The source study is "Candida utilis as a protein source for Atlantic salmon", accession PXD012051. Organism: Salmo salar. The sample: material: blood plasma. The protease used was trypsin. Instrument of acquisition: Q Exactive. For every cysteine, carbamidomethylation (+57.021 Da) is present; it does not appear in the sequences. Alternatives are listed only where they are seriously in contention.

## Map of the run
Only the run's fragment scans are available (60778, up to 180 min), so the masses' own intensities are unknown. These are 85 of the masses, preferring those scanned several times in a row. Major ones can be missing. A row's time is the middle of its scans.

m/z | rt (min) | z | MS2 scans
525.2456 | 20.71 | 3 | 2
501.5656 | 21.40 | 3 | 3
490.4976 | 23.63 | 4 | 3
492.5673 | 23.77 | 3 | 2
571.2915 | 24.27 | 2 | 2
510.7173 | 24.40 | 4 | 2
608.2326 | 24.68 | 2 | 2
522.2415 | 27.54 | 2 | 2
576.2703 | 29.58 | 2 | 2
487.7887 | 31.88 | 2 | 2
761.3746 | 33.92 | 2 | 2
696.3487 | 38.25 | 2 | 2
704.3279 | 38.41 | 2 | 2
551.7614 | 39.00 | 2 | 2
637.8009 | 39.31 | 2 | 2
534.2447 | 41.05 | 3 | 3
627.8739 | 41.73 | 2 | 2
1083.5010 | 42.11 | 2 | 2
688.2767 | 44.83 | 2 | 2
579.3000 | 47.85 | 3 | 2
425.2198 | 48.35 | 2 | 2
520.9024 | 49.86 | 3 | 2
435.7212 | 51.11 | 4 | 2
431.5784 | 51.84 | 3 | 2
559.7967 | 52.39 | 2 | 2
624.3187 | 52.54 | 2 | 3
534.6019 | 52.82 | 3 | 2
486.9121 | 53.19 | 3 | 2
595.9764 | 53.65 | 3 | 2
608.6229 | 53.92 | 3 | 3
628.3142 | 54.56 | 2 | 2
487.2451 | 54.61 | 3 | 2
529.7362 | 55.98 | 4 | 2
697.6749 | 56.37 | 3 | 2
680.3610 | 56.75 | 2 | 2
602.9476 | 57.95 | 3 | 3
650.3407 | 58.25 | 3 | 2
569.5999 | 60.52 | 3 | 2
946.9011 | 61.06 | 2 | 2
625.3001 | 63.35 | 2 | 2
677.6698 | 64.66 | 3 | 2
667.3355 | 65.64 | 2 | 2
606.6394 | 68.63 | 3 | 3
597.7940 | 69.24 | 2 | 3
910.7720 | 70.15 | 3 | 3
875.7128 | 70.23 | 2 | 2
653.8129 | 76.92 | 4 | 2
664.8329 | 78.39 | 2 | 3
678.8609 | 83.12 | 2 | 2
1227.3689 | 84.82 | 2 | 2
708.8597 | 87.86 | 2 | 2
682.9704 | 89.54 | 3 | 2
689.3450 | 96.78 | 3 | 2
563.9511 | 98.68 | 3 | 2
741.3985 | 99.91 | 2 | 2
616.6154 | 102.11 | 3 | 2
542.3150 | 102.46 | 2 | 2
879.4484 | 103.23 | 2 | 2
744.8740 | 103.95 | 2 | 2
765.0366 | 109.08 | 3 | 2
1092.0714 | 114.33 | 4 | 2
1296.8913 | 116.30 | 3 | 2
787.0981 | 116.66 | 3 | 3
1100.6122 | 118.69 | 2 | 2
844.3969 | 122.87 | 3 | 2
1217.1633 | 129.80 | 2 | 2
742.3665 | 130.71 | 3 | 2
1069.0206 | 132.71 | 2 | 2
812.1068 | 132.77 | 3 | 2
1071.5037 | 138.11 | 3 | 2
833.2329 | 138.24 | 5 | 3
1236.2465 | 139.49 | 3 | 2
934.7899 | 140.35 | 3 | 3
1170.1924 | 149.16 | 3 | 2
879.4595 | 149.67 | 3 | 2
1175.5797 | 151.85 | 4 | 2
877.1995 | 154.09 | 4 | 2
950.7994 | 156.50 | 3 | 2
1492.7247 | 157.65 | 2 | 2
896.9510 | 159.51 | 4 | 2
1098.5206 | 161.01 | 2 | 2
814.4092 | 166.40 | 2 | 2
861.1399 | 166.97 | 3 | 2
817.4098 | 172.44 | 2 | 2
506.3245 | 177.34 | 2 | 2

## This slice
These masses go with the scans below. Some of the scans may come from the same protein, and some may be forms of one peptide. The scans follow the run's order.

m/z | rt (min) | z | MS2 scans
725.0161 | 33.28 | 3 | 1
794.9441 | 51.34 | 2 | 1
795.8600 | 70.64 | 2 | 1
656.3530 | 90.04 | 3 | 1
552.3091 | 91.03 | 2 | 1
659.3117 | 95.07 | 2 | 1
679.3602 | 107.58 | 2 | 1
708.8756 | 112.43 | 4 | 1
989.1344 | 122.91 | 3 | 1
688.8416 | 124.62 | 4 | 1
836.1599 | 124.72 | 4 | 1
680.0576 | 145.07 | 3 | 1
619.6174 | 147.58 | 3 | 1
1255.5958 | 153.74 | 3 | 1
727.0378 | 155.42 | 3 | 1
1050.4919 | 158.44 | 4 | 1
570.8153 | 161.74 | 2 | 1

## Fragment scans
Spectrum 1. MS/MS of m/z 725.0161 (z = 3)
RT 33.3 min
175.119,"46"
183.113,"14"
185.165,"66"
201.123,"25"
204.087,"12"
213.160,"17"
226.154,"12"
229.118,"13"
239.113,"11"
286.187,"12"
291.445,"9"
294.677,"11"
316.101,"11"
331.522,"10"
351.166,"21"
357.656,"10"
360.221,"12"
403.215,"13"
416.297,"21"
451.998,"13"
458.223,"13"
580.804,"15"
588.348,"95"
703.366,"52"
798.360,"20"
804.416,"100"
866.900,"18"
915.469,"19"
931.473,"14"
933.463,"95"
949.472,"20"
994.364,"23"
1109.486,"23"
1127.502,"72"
Annotation:
- y1 +R, 175.12
- y3 +IK, 416.30
- y5 +GD, 588.35
- y5^2, 294.68
- y6 +D, 703.37
- y7 +T, 804.42
- y8 +E, 933.46
- y11^2 +GGL, 580.80
- b2 +VI, 213.16
- b12, 1127.50
- y2-NH3, 286.19
- y8-H2O^2, 458.22
- b12-H2O, 1109.49
- a2, 185.17
- int DI-CO, 201.12
- int DI, 229.12
- int TH, 239.11
What it could be: {"VIETHSGSSDGGLETDGDIKR": "90%"}
Protein: Periostin isoform X1 (postna, A0ABM3CHZ7)

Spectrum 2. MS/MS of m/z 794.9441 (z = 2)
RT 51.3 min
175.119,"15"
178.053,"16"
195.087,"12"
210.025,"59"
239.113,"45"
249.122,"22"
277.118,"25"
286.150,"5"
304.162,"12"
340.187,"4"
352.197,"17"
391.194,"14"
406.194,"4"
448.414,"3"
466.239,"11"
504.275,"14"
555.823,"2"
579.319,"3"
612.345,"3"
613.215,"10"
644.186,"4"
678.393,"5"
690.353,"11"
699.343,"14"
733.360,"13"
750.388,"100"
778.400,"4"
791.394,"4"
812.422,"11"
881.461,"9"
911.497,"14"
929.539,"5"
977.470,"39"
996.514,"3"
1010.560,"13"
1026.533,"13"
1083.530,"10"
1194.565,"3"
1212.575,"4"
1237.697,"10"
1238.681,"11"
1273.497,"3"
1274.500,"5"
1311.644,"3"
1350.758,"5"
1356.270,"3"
Annotation:
- y4, 406.19
- y7 +GHV, 699.34
- y8 +I, 812.42
- y12, 1237.70
- y13 +I, 1350.76
- b2 +TH, 239.11
- b3 +I, 352.20
- b4 +N, 466.24
- y10-NH3^2, 504.28
- b9-H2O, 929.54
What it could be: {"THINVVIIGHVDSGK": "65%", "THINVIVIGHVDSGK": "20%"}
Protein: a variant or close relative of Elongation factor 1-alpha (eef1a1a, A0A1S3N4T8), if the peptide is right

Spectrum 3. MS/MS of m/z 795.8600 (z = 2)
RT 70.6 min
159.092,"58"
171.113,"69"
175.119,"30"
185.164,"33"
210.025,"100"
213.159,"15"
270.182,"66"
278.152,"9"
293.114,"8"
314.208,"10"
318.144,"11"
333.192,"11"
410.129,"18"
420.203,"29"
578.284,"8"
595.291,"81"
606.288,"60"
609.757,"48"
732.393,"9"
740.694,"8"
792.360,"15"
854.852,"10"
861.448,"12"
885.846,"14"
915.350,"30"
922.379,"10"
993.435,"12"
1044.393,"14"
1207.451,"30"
Annotation:
- y2 +MK, 278.15
- y5 +PGY, 595.29
- y7 +CC, 915.35
- y8 +E, 1044.39
- y9 +Y, 1207.45
- b2 +AV, 171.11
- b3 +V, 270.18
- int PGY, 318.14
What it could be: {"AVVLYECCPGYMK at M+1": "99%"}
Protein: Periostin isoform X1 (postna, A0ABM3CHZ7)

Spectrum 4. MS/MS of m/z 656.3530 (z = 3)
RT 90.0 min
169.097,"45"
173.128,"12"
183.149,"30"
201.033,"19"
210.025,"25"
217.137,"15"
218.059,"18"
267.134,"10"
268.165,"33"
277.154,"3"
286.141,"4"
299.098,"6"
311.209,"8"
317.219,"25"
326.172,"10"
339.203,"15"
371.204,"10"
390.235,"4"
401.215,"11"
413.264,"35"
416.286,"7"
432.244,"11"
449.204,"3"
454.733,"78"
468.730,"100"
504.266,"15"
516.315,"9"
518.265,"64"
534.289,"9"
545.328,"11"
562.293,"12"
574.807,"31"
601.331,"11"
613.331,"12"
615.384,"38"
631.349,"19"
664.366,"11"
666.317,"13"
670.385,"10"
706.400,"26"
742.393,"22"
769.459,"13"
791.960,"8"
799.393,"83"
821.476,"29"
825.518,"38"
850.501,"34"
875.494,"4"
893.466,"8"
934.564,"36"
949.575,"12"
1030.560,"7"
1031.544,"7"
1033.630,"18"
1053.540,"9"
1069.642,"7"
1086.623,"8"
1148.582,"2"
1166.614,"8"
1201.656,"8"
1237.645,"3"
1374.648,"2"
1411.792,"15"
Annotation:
- y4, 416.29
- y8, 850.50
- y9 +V, 949.58
- y10 +H, 1086.62
- y11 +D, 1201.66
- y11^2, 601.33
- y13 +PI, 1411.79
- y13^2, 706.40
- y17^2, 875.49
- b2 +GC, 218.06
What it could be: {"GCPAVAPIDHVYGTLGLVK": "90%"}
Protein: Periostin isoform X1 (postna, A0ABM3CHZ7)

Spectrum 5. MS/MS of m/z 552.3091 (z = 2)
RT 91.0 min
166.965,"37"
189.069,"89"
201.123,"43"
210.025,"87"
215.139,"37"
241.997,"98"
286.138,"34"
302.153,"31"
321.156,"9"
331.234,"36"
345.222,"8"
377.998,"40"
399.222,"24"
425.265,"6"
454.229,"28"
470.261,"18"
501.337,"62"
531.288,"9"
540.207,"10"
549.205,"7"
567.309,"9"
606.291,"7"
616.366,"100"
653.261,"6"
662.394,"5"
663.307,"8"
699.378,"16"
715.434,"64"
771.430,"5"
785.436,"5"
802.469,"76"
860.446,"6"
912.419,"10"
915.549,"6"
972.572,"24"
Annotation:
- y6, 802.47
- y7 +I, 915.55
- y8 +G, 972.57
- b2 +MG, 189.07
- b3 +I, 302.15
- b5 +KH, 567.31
- y6-NH3, 785.44
What it could be: {"MGIKHRFSK": "65%"}
Protein: Parathyroid hormone 2 receptor (LOC106586291, A0ABM3DYF8), if the peptide is right

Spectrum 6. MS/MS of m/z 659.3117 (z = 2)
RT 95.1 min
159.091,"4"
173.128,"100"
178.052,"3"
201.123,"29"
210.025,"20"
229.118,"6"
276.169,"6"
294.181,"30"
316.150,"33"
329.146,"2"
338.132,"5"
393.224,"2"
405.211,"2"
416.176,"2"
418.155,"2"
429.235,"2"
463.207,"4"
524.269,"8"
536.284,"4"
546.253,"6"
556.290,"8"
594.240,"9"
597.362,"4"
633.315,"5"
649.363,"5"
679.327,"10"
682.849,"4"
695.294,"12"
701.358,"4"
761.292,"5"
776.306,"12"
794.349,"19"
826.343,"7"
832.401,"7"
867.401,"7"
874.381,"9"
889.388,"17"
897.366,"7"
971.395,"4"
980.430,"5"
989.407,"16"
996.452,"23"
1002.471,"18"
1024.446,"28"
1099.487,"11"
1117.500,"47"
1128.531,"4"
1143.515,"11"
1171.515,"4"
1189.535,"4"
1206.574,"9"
Annotation:
- y6, 889.39
- y7 +L, 1002.47
- b2 +EV, 229.12
- b3 +S, 316.15
- b4 +L, 429.24
- a2, 201.12
What it could be: {"EVSLYDCIYR": "70%"}
Protein: Uncharacterized protein C5orf49 isoform X1 (cfap90, A0A1S3M4Y8), if the peptide is right

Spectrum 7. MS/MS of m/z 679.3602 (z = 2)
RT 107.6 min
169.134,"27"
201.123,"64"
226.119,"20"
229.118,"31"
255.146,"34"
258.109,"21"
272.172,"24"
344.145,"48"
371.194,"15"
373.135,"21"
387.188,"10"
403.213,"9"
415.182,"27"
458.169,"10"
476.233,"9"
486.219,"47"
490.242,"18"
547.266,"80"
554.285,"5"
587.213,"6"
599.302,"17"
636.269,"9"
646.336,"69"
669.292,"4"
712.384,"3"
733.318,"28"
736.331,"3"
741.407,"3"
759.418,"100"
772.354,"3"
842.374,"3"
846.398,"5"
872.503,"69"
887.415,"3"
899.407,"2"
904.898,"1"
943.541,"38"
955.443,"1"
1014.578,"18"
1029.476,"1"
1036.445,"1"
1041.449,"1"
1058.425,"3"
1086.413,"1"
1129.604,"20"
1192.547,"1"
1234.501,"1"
Annotation:
- y2 +PR, 272.17
- y3 +M, 403.21
- y4 +S, 490.24
- y5 +G, 547.27
- y6 +V, 646.34
- y7 +L, 759.42
- y8 +I, 872.50
- y9 +A, 943.54
- y10 +A, 1014.58
- y11 +D, 1129.60
- b2 +DL, 229.12
- b3 +D, 344.15
- b4 +A, 415.18
- b5 +A, 486.22
- b6 +I, 599.30
- b7 +L, 712.38
- y2-NH3, 255.15
- y7-H2O, 741.41
- a2, 201.12
- a4, 387.19
- int DAA, 258.11
- int LDAA, 371.19
What it could be: {"DLDAAILVGSMPR": "99%"}
Protein: Malate dehydrogenase (MDHC, B5X2Q1)

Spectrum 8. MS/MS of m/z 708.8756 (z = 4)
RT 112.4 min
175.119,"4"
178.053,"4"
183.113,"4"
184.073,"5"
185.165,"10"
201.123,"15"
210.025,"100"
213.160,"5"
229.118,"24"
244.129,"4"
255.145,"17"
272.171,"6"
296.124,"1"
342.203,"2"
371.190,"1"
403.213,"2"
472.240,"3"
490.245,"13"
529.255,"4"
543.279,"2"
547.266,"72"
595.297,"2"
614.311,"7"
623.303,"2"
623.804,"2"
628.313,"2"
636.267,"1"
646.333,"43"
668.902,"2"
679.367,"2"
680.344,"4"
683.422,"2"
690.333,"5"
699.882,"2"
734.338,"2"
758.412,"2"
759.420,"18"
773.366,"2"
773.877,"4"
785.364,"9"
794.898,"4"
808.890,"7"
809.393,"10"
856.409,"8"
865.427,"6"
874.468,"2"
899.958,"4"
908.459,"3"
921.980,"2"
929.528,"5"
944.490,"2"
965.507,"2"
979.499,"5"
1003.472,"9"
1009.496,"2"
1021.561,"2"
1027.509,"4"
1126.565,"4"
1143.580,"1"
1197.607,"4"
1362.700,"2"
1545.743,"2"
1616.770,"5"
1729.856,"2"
Annotation:
- y1 +R, 175.12
- y2 +P, 272.17
- y3 +M, 403.21
- y4 +S, 490.25
- y5 +G, 547.27
- y6 +V, 646.33
- y7 +L, 759.42
- y13^2, 679.37
- b2 +EV, 229.12
- b3 +I, 342.20
- b9, 1027.51
- b10 +V, 1126.57
- b11 +A, 1197.61
- b16^2, 908.46
- b18^2 +AA, 979.50
- y2-NH3, 255.15
- y4-H2O, 472.24
- y5-H2O, 529.26
- b9-H2O, 1009.50
- b16-NH3^2, 899.96
- a2, 201.12
- int VI-CO, 185.17
- int VI, 213.16
- int DK, 244.13
- int LDAA, 371.19
What it could be: {"EVIPTDKEDVAFKDLDAAILVGSMPR at M+3": "99%"}
Protein: Malate dehydrogenase (MDHC, B5X2Q1)

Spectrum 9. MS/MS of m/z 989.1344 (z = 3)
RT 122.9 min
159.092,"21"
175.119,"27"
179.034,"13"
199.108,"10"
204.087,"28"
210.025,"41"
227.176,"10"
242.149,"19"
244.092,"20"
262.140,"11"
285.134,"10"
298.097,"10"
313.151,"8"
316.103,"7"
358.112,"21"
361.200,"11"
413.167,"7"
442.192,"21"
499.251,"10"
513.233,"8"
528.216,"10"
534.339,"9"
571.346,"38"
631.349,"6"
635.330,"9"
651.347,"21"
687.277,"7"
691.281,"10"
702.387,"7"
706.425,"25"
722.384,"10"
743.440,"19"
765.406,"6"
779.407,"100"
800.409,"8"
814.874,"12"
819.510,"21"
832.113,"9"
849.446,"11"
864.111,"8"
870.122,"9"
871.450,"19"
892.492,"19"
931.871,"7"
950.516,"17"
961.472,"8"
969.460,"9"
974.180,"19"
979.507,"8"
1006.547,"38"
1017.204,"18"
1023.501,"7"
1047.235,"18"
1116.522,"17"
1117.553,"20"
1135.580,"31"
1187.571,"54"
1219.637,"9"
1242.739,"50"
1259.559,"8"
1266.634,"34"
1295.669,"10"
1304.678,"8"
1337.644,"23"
Annotation:
- y1 +R, 175.12
- y5, 651.35
- y6 +A, 722.38
- y7 +G, 779.41
- y8 +L, 892.49
- y9 +N, 1006.55
- y10 +E, 1135.58
- y11 +M, 1266.63
- y12 +A, 1337.64
- b9, 969.46
- b10 +F, 1116.52
- b11 +A, 1187.57
- b15^2, 814.87
- y10-H2O, 1117.55
- int LGA, 242.15
- int PTN, 313.15
- int PTNE, 442.19
- int PTNEA, 513.23
What it could be: {"MGQPGHFTLFAPTNEAMENLGASFLER": "90%"}
Protein: Periostin isoform X1 (postna, A0ABM3CHZ7)

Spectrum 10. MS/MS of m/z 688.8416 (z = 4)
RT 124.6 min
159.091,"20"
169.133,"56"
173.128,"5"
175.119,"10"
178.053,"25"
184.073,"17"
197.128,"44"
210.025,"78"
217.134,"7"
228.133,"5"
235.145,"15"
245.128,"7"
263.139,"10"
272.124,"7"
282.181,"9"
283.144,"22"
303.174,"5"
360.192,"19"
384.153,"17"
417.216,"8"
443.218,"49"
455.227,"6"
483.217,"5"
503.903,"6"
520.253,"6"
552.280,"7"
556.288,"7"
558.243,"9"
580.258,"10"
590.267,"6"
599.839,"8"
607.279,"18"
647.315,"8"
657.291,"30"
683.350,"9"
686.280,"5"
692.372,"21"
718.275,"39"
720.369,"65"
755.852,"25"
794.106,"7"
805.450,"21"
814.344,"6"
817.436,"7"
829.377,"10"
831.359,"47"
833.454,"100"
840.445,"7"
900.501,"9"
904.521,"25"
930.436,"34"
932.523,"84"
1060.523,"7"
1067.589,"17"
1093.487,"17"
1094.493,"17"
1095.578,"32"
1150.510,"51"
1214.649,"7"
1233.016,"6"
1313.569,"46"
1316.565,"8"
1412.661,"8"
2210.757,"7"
Annotation:
- y1 +R, 175.12
- y3 +HM, 443.22
- y4 +D, 558.24
- y5 +C, 718.28
- y6 +I, 831.36
- y7 +V, 930.44
- y8 +Y, 1093.49
- y9 +G, 1150.51
- y10 +Y, 1313.57
- y10^2, 657.29
- y11 +V, 1412.66
- y12^3 +P, 503.90
- b4, 520.25
- b5 +S, 607.28
- b6 +I, 720.37
- b7 +L, 833.45
- b8 +V, 932.52
- b9 +Y, 1095.58
- y6-NH3, 814.34
- b5-NH3, 590.27
- a6, 692.37
- a8, 904.52
- a9, 1067.59
- int PV-CO, 169.13
- int PV, 197.13
- int FP-CO, 217.13
- int VY-CO, 235.15
- int FP, 245.13
- int VY, 263.14
- int PVY, 360.19
- int YGY, 384.15
- int PVYG, 417.22
- y8+i, 1094.49
What it could be: {"SRFESILVYFPVYGYVICDHMR at M+1": "99%"}
Protein: Phospholipase A1 member A (LOC106582073, A0ABM3DP81)

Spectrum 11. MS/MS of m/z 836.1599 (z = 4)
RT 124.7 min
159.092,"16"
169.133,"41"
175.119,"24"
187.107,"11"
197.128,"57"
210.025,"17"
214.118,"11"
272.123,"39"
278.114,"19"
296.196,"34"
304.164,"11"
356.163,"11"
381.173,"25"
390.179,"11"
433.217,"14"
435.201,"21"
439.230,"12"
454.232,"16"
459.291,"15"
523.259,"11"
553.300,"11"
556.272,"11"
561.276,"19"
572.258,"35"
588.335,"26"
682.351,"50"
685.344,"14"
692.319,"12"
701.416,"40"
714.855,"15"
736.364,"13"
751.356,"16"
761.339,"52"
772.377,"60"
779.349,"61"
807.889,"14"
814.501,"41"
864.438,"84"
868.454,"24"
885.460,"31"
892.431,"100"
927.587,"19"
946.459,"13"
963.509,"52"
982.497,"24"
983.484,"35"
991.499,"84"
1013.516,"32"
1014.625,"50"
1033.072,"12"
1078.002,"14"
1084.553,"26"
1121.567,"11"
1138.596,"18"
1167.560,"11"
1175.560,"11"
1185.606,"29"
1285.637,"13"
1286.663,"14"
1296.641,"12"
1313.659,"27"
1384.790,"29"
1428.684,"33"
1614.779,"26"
Annotation:
- y1 +R, 175.12
- y2 +E, 304.16
- y6, 772.38
- y7 +I, 885.46
- y8 +Q, 1013.52
- y9 +A, 1084.55
- y10 +T, 1185.61
- y11 +Q, 1313.66
- y12 +D, 1428.68
- y12^2, 714.86
- y13 +W, 1614.78
- y13^2, 807.89
- y15^2 +NY, 946.46
- y19^2, 1175.56
- b3 +RFE, 433.22
- b14^2, 864.44
- b21^2, 1285.64
- y11-NH3, 1296.64
- int VPV, 296.20
- int PVVYNY, 736.36
- immonium W, 159.09
What it could be: {"RFEEMSIVPVVYNYWDQTAQIALHM[Oxidation]ER": "50%", "RFEEMSIVPVVYNYWDQTAQIALH[Oxidation]MER": "25%"}

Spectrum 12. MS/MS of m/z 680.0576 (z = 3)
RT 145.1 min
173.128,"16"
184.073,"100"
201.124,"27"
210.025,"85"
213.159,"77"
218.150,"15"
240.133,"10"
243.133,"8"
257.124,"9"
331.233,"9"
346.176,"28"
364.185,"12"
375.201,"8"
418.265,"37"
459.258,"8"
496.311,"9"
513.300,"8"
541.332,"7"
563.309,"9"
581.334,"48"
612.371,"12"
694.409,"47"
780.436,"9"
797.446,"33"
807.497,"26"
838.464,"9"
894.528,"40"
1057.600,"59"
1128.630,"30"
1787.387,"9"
Annotation:
- y2 +AK, 218.15
- y3 +I, 331.23
- y4 +S, 418.27
- y5 +Y, 581.33
- y6 +L, 694.41
- y7 +L, 807.50
- y8 +S, 894.53
- y9 +Y, 1057.60
- y10 +A, 1128.63
- b2 +VL, 213.16
- b6, 541.33
- b7 +A, 612.37
- b9 +GQ, 797.45
- y2-NH3, 201.12
- int AGQ, 257.12
- int YSL-H2O, 346.18
- int YSL, 364.19
What it could be: {"VLVTGAAGQIAYSLLYSIAK": "99%"}
Protein: a variant or close relative of Malate dehydrogenase (MDHC, B5X2Q1)

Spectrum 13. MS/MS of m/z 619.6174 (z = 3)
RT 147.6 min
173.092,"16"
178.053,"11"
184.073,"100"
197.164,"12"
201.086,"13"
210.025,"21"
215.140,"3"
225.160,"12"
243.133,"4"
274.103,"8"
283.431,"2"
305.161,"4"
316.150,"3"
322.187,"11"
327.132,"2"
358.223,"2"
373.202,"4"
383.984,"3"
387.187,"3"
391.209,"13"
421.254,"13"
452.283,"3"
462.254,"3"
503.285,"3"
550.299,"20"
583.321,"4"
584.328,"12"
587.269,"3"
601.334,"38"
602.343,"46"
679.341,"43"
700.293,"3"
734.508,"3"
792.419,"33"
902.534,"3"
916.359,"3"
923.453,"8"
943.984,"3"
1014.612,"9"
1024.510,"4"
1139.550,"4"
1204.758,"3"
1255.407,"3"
Annotation:
- y2 +FR, 322.19
- y3 +V, 421.25
- y4 +E, 550.30
- y5 +E, 679.34
- y6 +I, 792.42
- y7 +M, 923.45
- y8 +T, 1024.51
- y9 +D, 1139.55
- b2 +AE, 201.09
- b6, 587.27
- y2-NH3, 305.16
- b7-H2O, 700.29
- b9-H2O, 916.36
- a2, 173.09
- int SDA, 274.10
- int LSD, 316.15
- int LSDA, 387.19
What it could be: {"AELSDAMDTMIEEVFR": "99%"}
Protein: Bleomycin hydrolase (LOC106612652, A0A1S3SYT5)

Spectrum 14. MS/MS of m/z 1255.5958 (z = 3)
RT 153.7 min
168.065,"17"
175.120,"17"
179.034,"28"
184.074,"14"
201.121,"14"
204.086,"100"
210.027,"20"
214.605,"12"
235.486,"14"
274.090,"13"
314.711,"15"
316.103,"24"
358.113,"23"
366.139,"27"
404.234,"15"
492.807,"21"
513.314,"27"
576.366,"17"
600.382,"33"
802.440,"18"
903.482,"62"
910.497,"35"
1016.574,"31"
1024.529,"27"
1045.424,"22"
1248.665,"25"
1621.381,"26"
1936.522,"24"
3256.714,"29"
Annotation:
- y1 +R, 175.12
- y5, 600.38
- y7 +SD, 802.44
- y8 +T, 903.48
- y9 +L, 1016.57
- y11 +TM, 1248.67
What it could be: {"QEGSYTVFAPTDEAFDGLTEQDITMLTSDVNVLR at M+2": "60%"}
Protein: Periostin isoform X1 (postna, A0ABM3CHZ7), if the peptide is right

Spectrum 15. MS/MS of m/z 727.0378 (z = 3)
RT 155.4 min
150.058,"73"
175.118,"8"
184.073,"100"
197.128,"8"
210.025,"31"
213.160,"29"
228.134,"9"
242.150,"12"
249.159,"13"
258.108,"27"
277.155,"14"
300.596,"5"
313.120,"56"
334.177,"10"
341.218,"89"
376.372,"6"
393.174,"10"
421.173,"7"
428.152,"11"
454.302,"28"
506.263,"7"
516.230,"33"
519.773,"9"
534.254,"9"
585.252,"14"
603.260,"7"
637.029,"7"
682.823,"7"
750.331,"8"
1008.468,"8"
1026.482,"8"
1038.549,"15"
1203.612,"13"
Annotation: -
What it could be: no confident match

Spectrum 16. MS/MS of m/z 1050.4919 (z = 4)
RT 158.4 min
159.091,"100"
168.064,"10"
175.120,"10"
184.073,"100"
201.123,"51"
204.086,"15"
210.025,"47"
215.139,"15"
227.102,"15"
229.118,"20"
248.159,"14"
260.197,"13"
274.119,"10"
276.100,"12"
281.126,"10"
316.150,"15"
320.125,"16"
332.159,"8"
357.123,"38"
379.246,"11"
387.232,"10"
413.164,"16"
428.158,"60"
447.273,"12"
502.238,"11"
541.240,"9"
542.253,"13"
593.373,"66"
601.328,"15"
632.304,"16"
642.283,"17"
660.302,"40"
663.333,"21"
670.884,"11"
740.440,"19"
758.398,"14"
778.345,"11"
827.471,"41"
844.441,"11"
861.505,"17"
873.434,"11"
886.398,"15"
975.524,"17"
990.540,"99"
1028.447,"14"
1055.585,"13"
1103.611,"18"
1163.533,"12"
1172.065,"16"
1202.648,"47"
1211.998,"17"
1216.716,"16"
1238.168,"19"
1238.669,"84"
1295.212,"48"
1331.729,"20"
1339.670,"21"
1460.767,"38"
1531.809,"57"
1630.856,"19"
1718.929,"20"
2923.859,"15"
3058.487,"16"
Annotation:
- y2 +IK, 260.20
- y5 +PVH, 593.37
- y6 +F, 740.44
- y7 +S, 827.47
- y8 +Y, 990.54
- y9 +I, 1103.61
- y10 +L, 1216.72
- y11 +D, 1331.73
- y12 +E, 1460.77
- y13 +A, 1531.81
- y14 +V, 1630.86
- y21^2, 1172.07
- b2 +DI, 229.12
- b4 +WS, 502.24
- b6 +GT, 660.30
- b8 +PE, 886.40
- y3-H2O, 379.25
- b5-H2O, 541.24
- b6-H2O, 642.28
- a2, 201.12
- a6, 632.30
- int PE, 227.10
- int WS, 274.12
- int SMG, 276.10
- int SFP, 332.16
- int PEGE, 413.16
- int PVHI, 447.27
- immonium W, 159.09
What it could be: {"DIWSGTPEGEFVSMGVYSSSNSYSVAEDLIYSFPVHIK at M+1": "70%", "DIWSGTPEGEFVSMGVYSSSN[Deamidated]SYSVAEDLIYSFPVHIK": "20%"}
Protein: Malate dehydrogenase (MDHC, B5X2Q1)

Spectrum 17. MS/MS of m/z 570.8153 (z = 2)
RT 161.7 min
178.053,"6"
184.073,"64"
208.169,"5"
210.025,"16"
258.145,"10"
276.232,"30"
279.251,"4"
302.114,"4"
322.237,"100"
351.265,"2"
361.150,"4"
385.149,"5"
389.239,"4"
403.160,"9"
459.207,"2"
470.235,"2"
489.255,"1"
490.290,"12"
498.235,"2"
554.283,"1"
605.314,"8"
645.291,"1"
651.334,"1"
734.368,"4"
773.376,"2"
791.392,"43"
Annotation:
- y5, 651.33
- b4, 490.29
- b5 +D, 605.31
- b6 +E, 734.37
- b8-NH3^2, 489.26
What it could be: {"RPHVDEFLK": "90%"}
Protein: protein-serine/threonine phosphatase (LOC106575604, A0A1S3MWW2)

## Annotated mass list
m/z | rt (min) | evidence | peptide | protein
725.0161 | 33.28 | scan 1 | VIETHSGSSDGGLETDGDIKR | postna
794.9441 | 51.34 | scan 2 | THINVVIIGHVDSGK (uncertain) | a variant or close relative of eef1a1a, if the peptide is right
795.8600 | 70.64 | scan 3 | AVVLYECCPGYMK at M+1 | postna
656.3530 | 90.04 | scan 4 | GCPAVAPIDHVYGTLGLVK | postna
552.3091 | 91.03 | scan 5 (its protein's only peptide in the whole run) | MGIKHRFSK (uncertain) | Parathyroid hormone 2 receptor (A0ABM3DYF8), if the peptide is right (rests on one peptide)
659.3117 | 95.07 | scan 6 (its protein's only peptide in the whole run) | EVSLYDCIYR (uncertain) | cfap90, if the peptide is right (rests on one peptide)
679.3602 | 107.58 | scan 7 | DLDAAILVGSMPR | MDHC
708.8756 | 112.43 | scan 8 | EVIPTDKEDVAFKDLDAAILVGSMPR at M+3 | MDHC
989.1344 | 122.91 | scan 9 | MGQPGHFTLFAPTNEAMENLGASFLER | postna
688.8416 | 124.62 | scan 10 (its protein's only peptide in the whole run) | SRFESILVYFPVYGYVICDHMR at M+1 | Phospholipase A1 member A (A0ABM3DP81) (rests on one peptide)
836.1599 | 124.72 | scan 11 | RFEEMSIVPVVYNYWDQTAQIALHM[Oxidation]ER (only a guess) | -
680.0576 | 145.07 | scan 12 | VLVTGAAGQIAYSLLYSIAK | a variant or close relative of MDHC
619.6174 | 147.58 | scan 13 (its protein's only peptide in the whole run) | AELSDAMDTMIEEVFR | Bleomycin hydrolase (A0A1S3SYT5) (rests on one peptide)
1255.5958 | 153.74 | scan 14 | QEGSYTVFAPTDEAFDGLTEQDITMLTSDVNVLR at M+2 (uncertain) | postna, if the peptide is right
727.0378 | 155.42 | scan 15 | unassigned | -
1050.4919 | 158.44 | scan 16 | DIWSGTPEGEFVSMGVYSSSNSYSVAEDLIYSFPVHIK at M+1 (uncertain) | MDHC
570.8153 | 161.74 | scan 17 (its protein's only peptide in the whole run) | RPHVDEFLK | protein-serine/threonine phosphatase (A0A1S3MWW2) (rests on one peptide)

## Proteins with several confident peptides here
- Scans 1, 3, 4 and 9: 4 peptides of Periostin isoform X1 (postna, A0ABM3CHZ7). These scans cover residues 73-85, 91-109, 263-289 and 783-803 of its 945 residues. Scan 14 may belong here too.
- Scans 7, 8, 12 and 16: 4 peptides of Malate dehydrogenase (MDHC, B5X2Q1) or of its close relatives.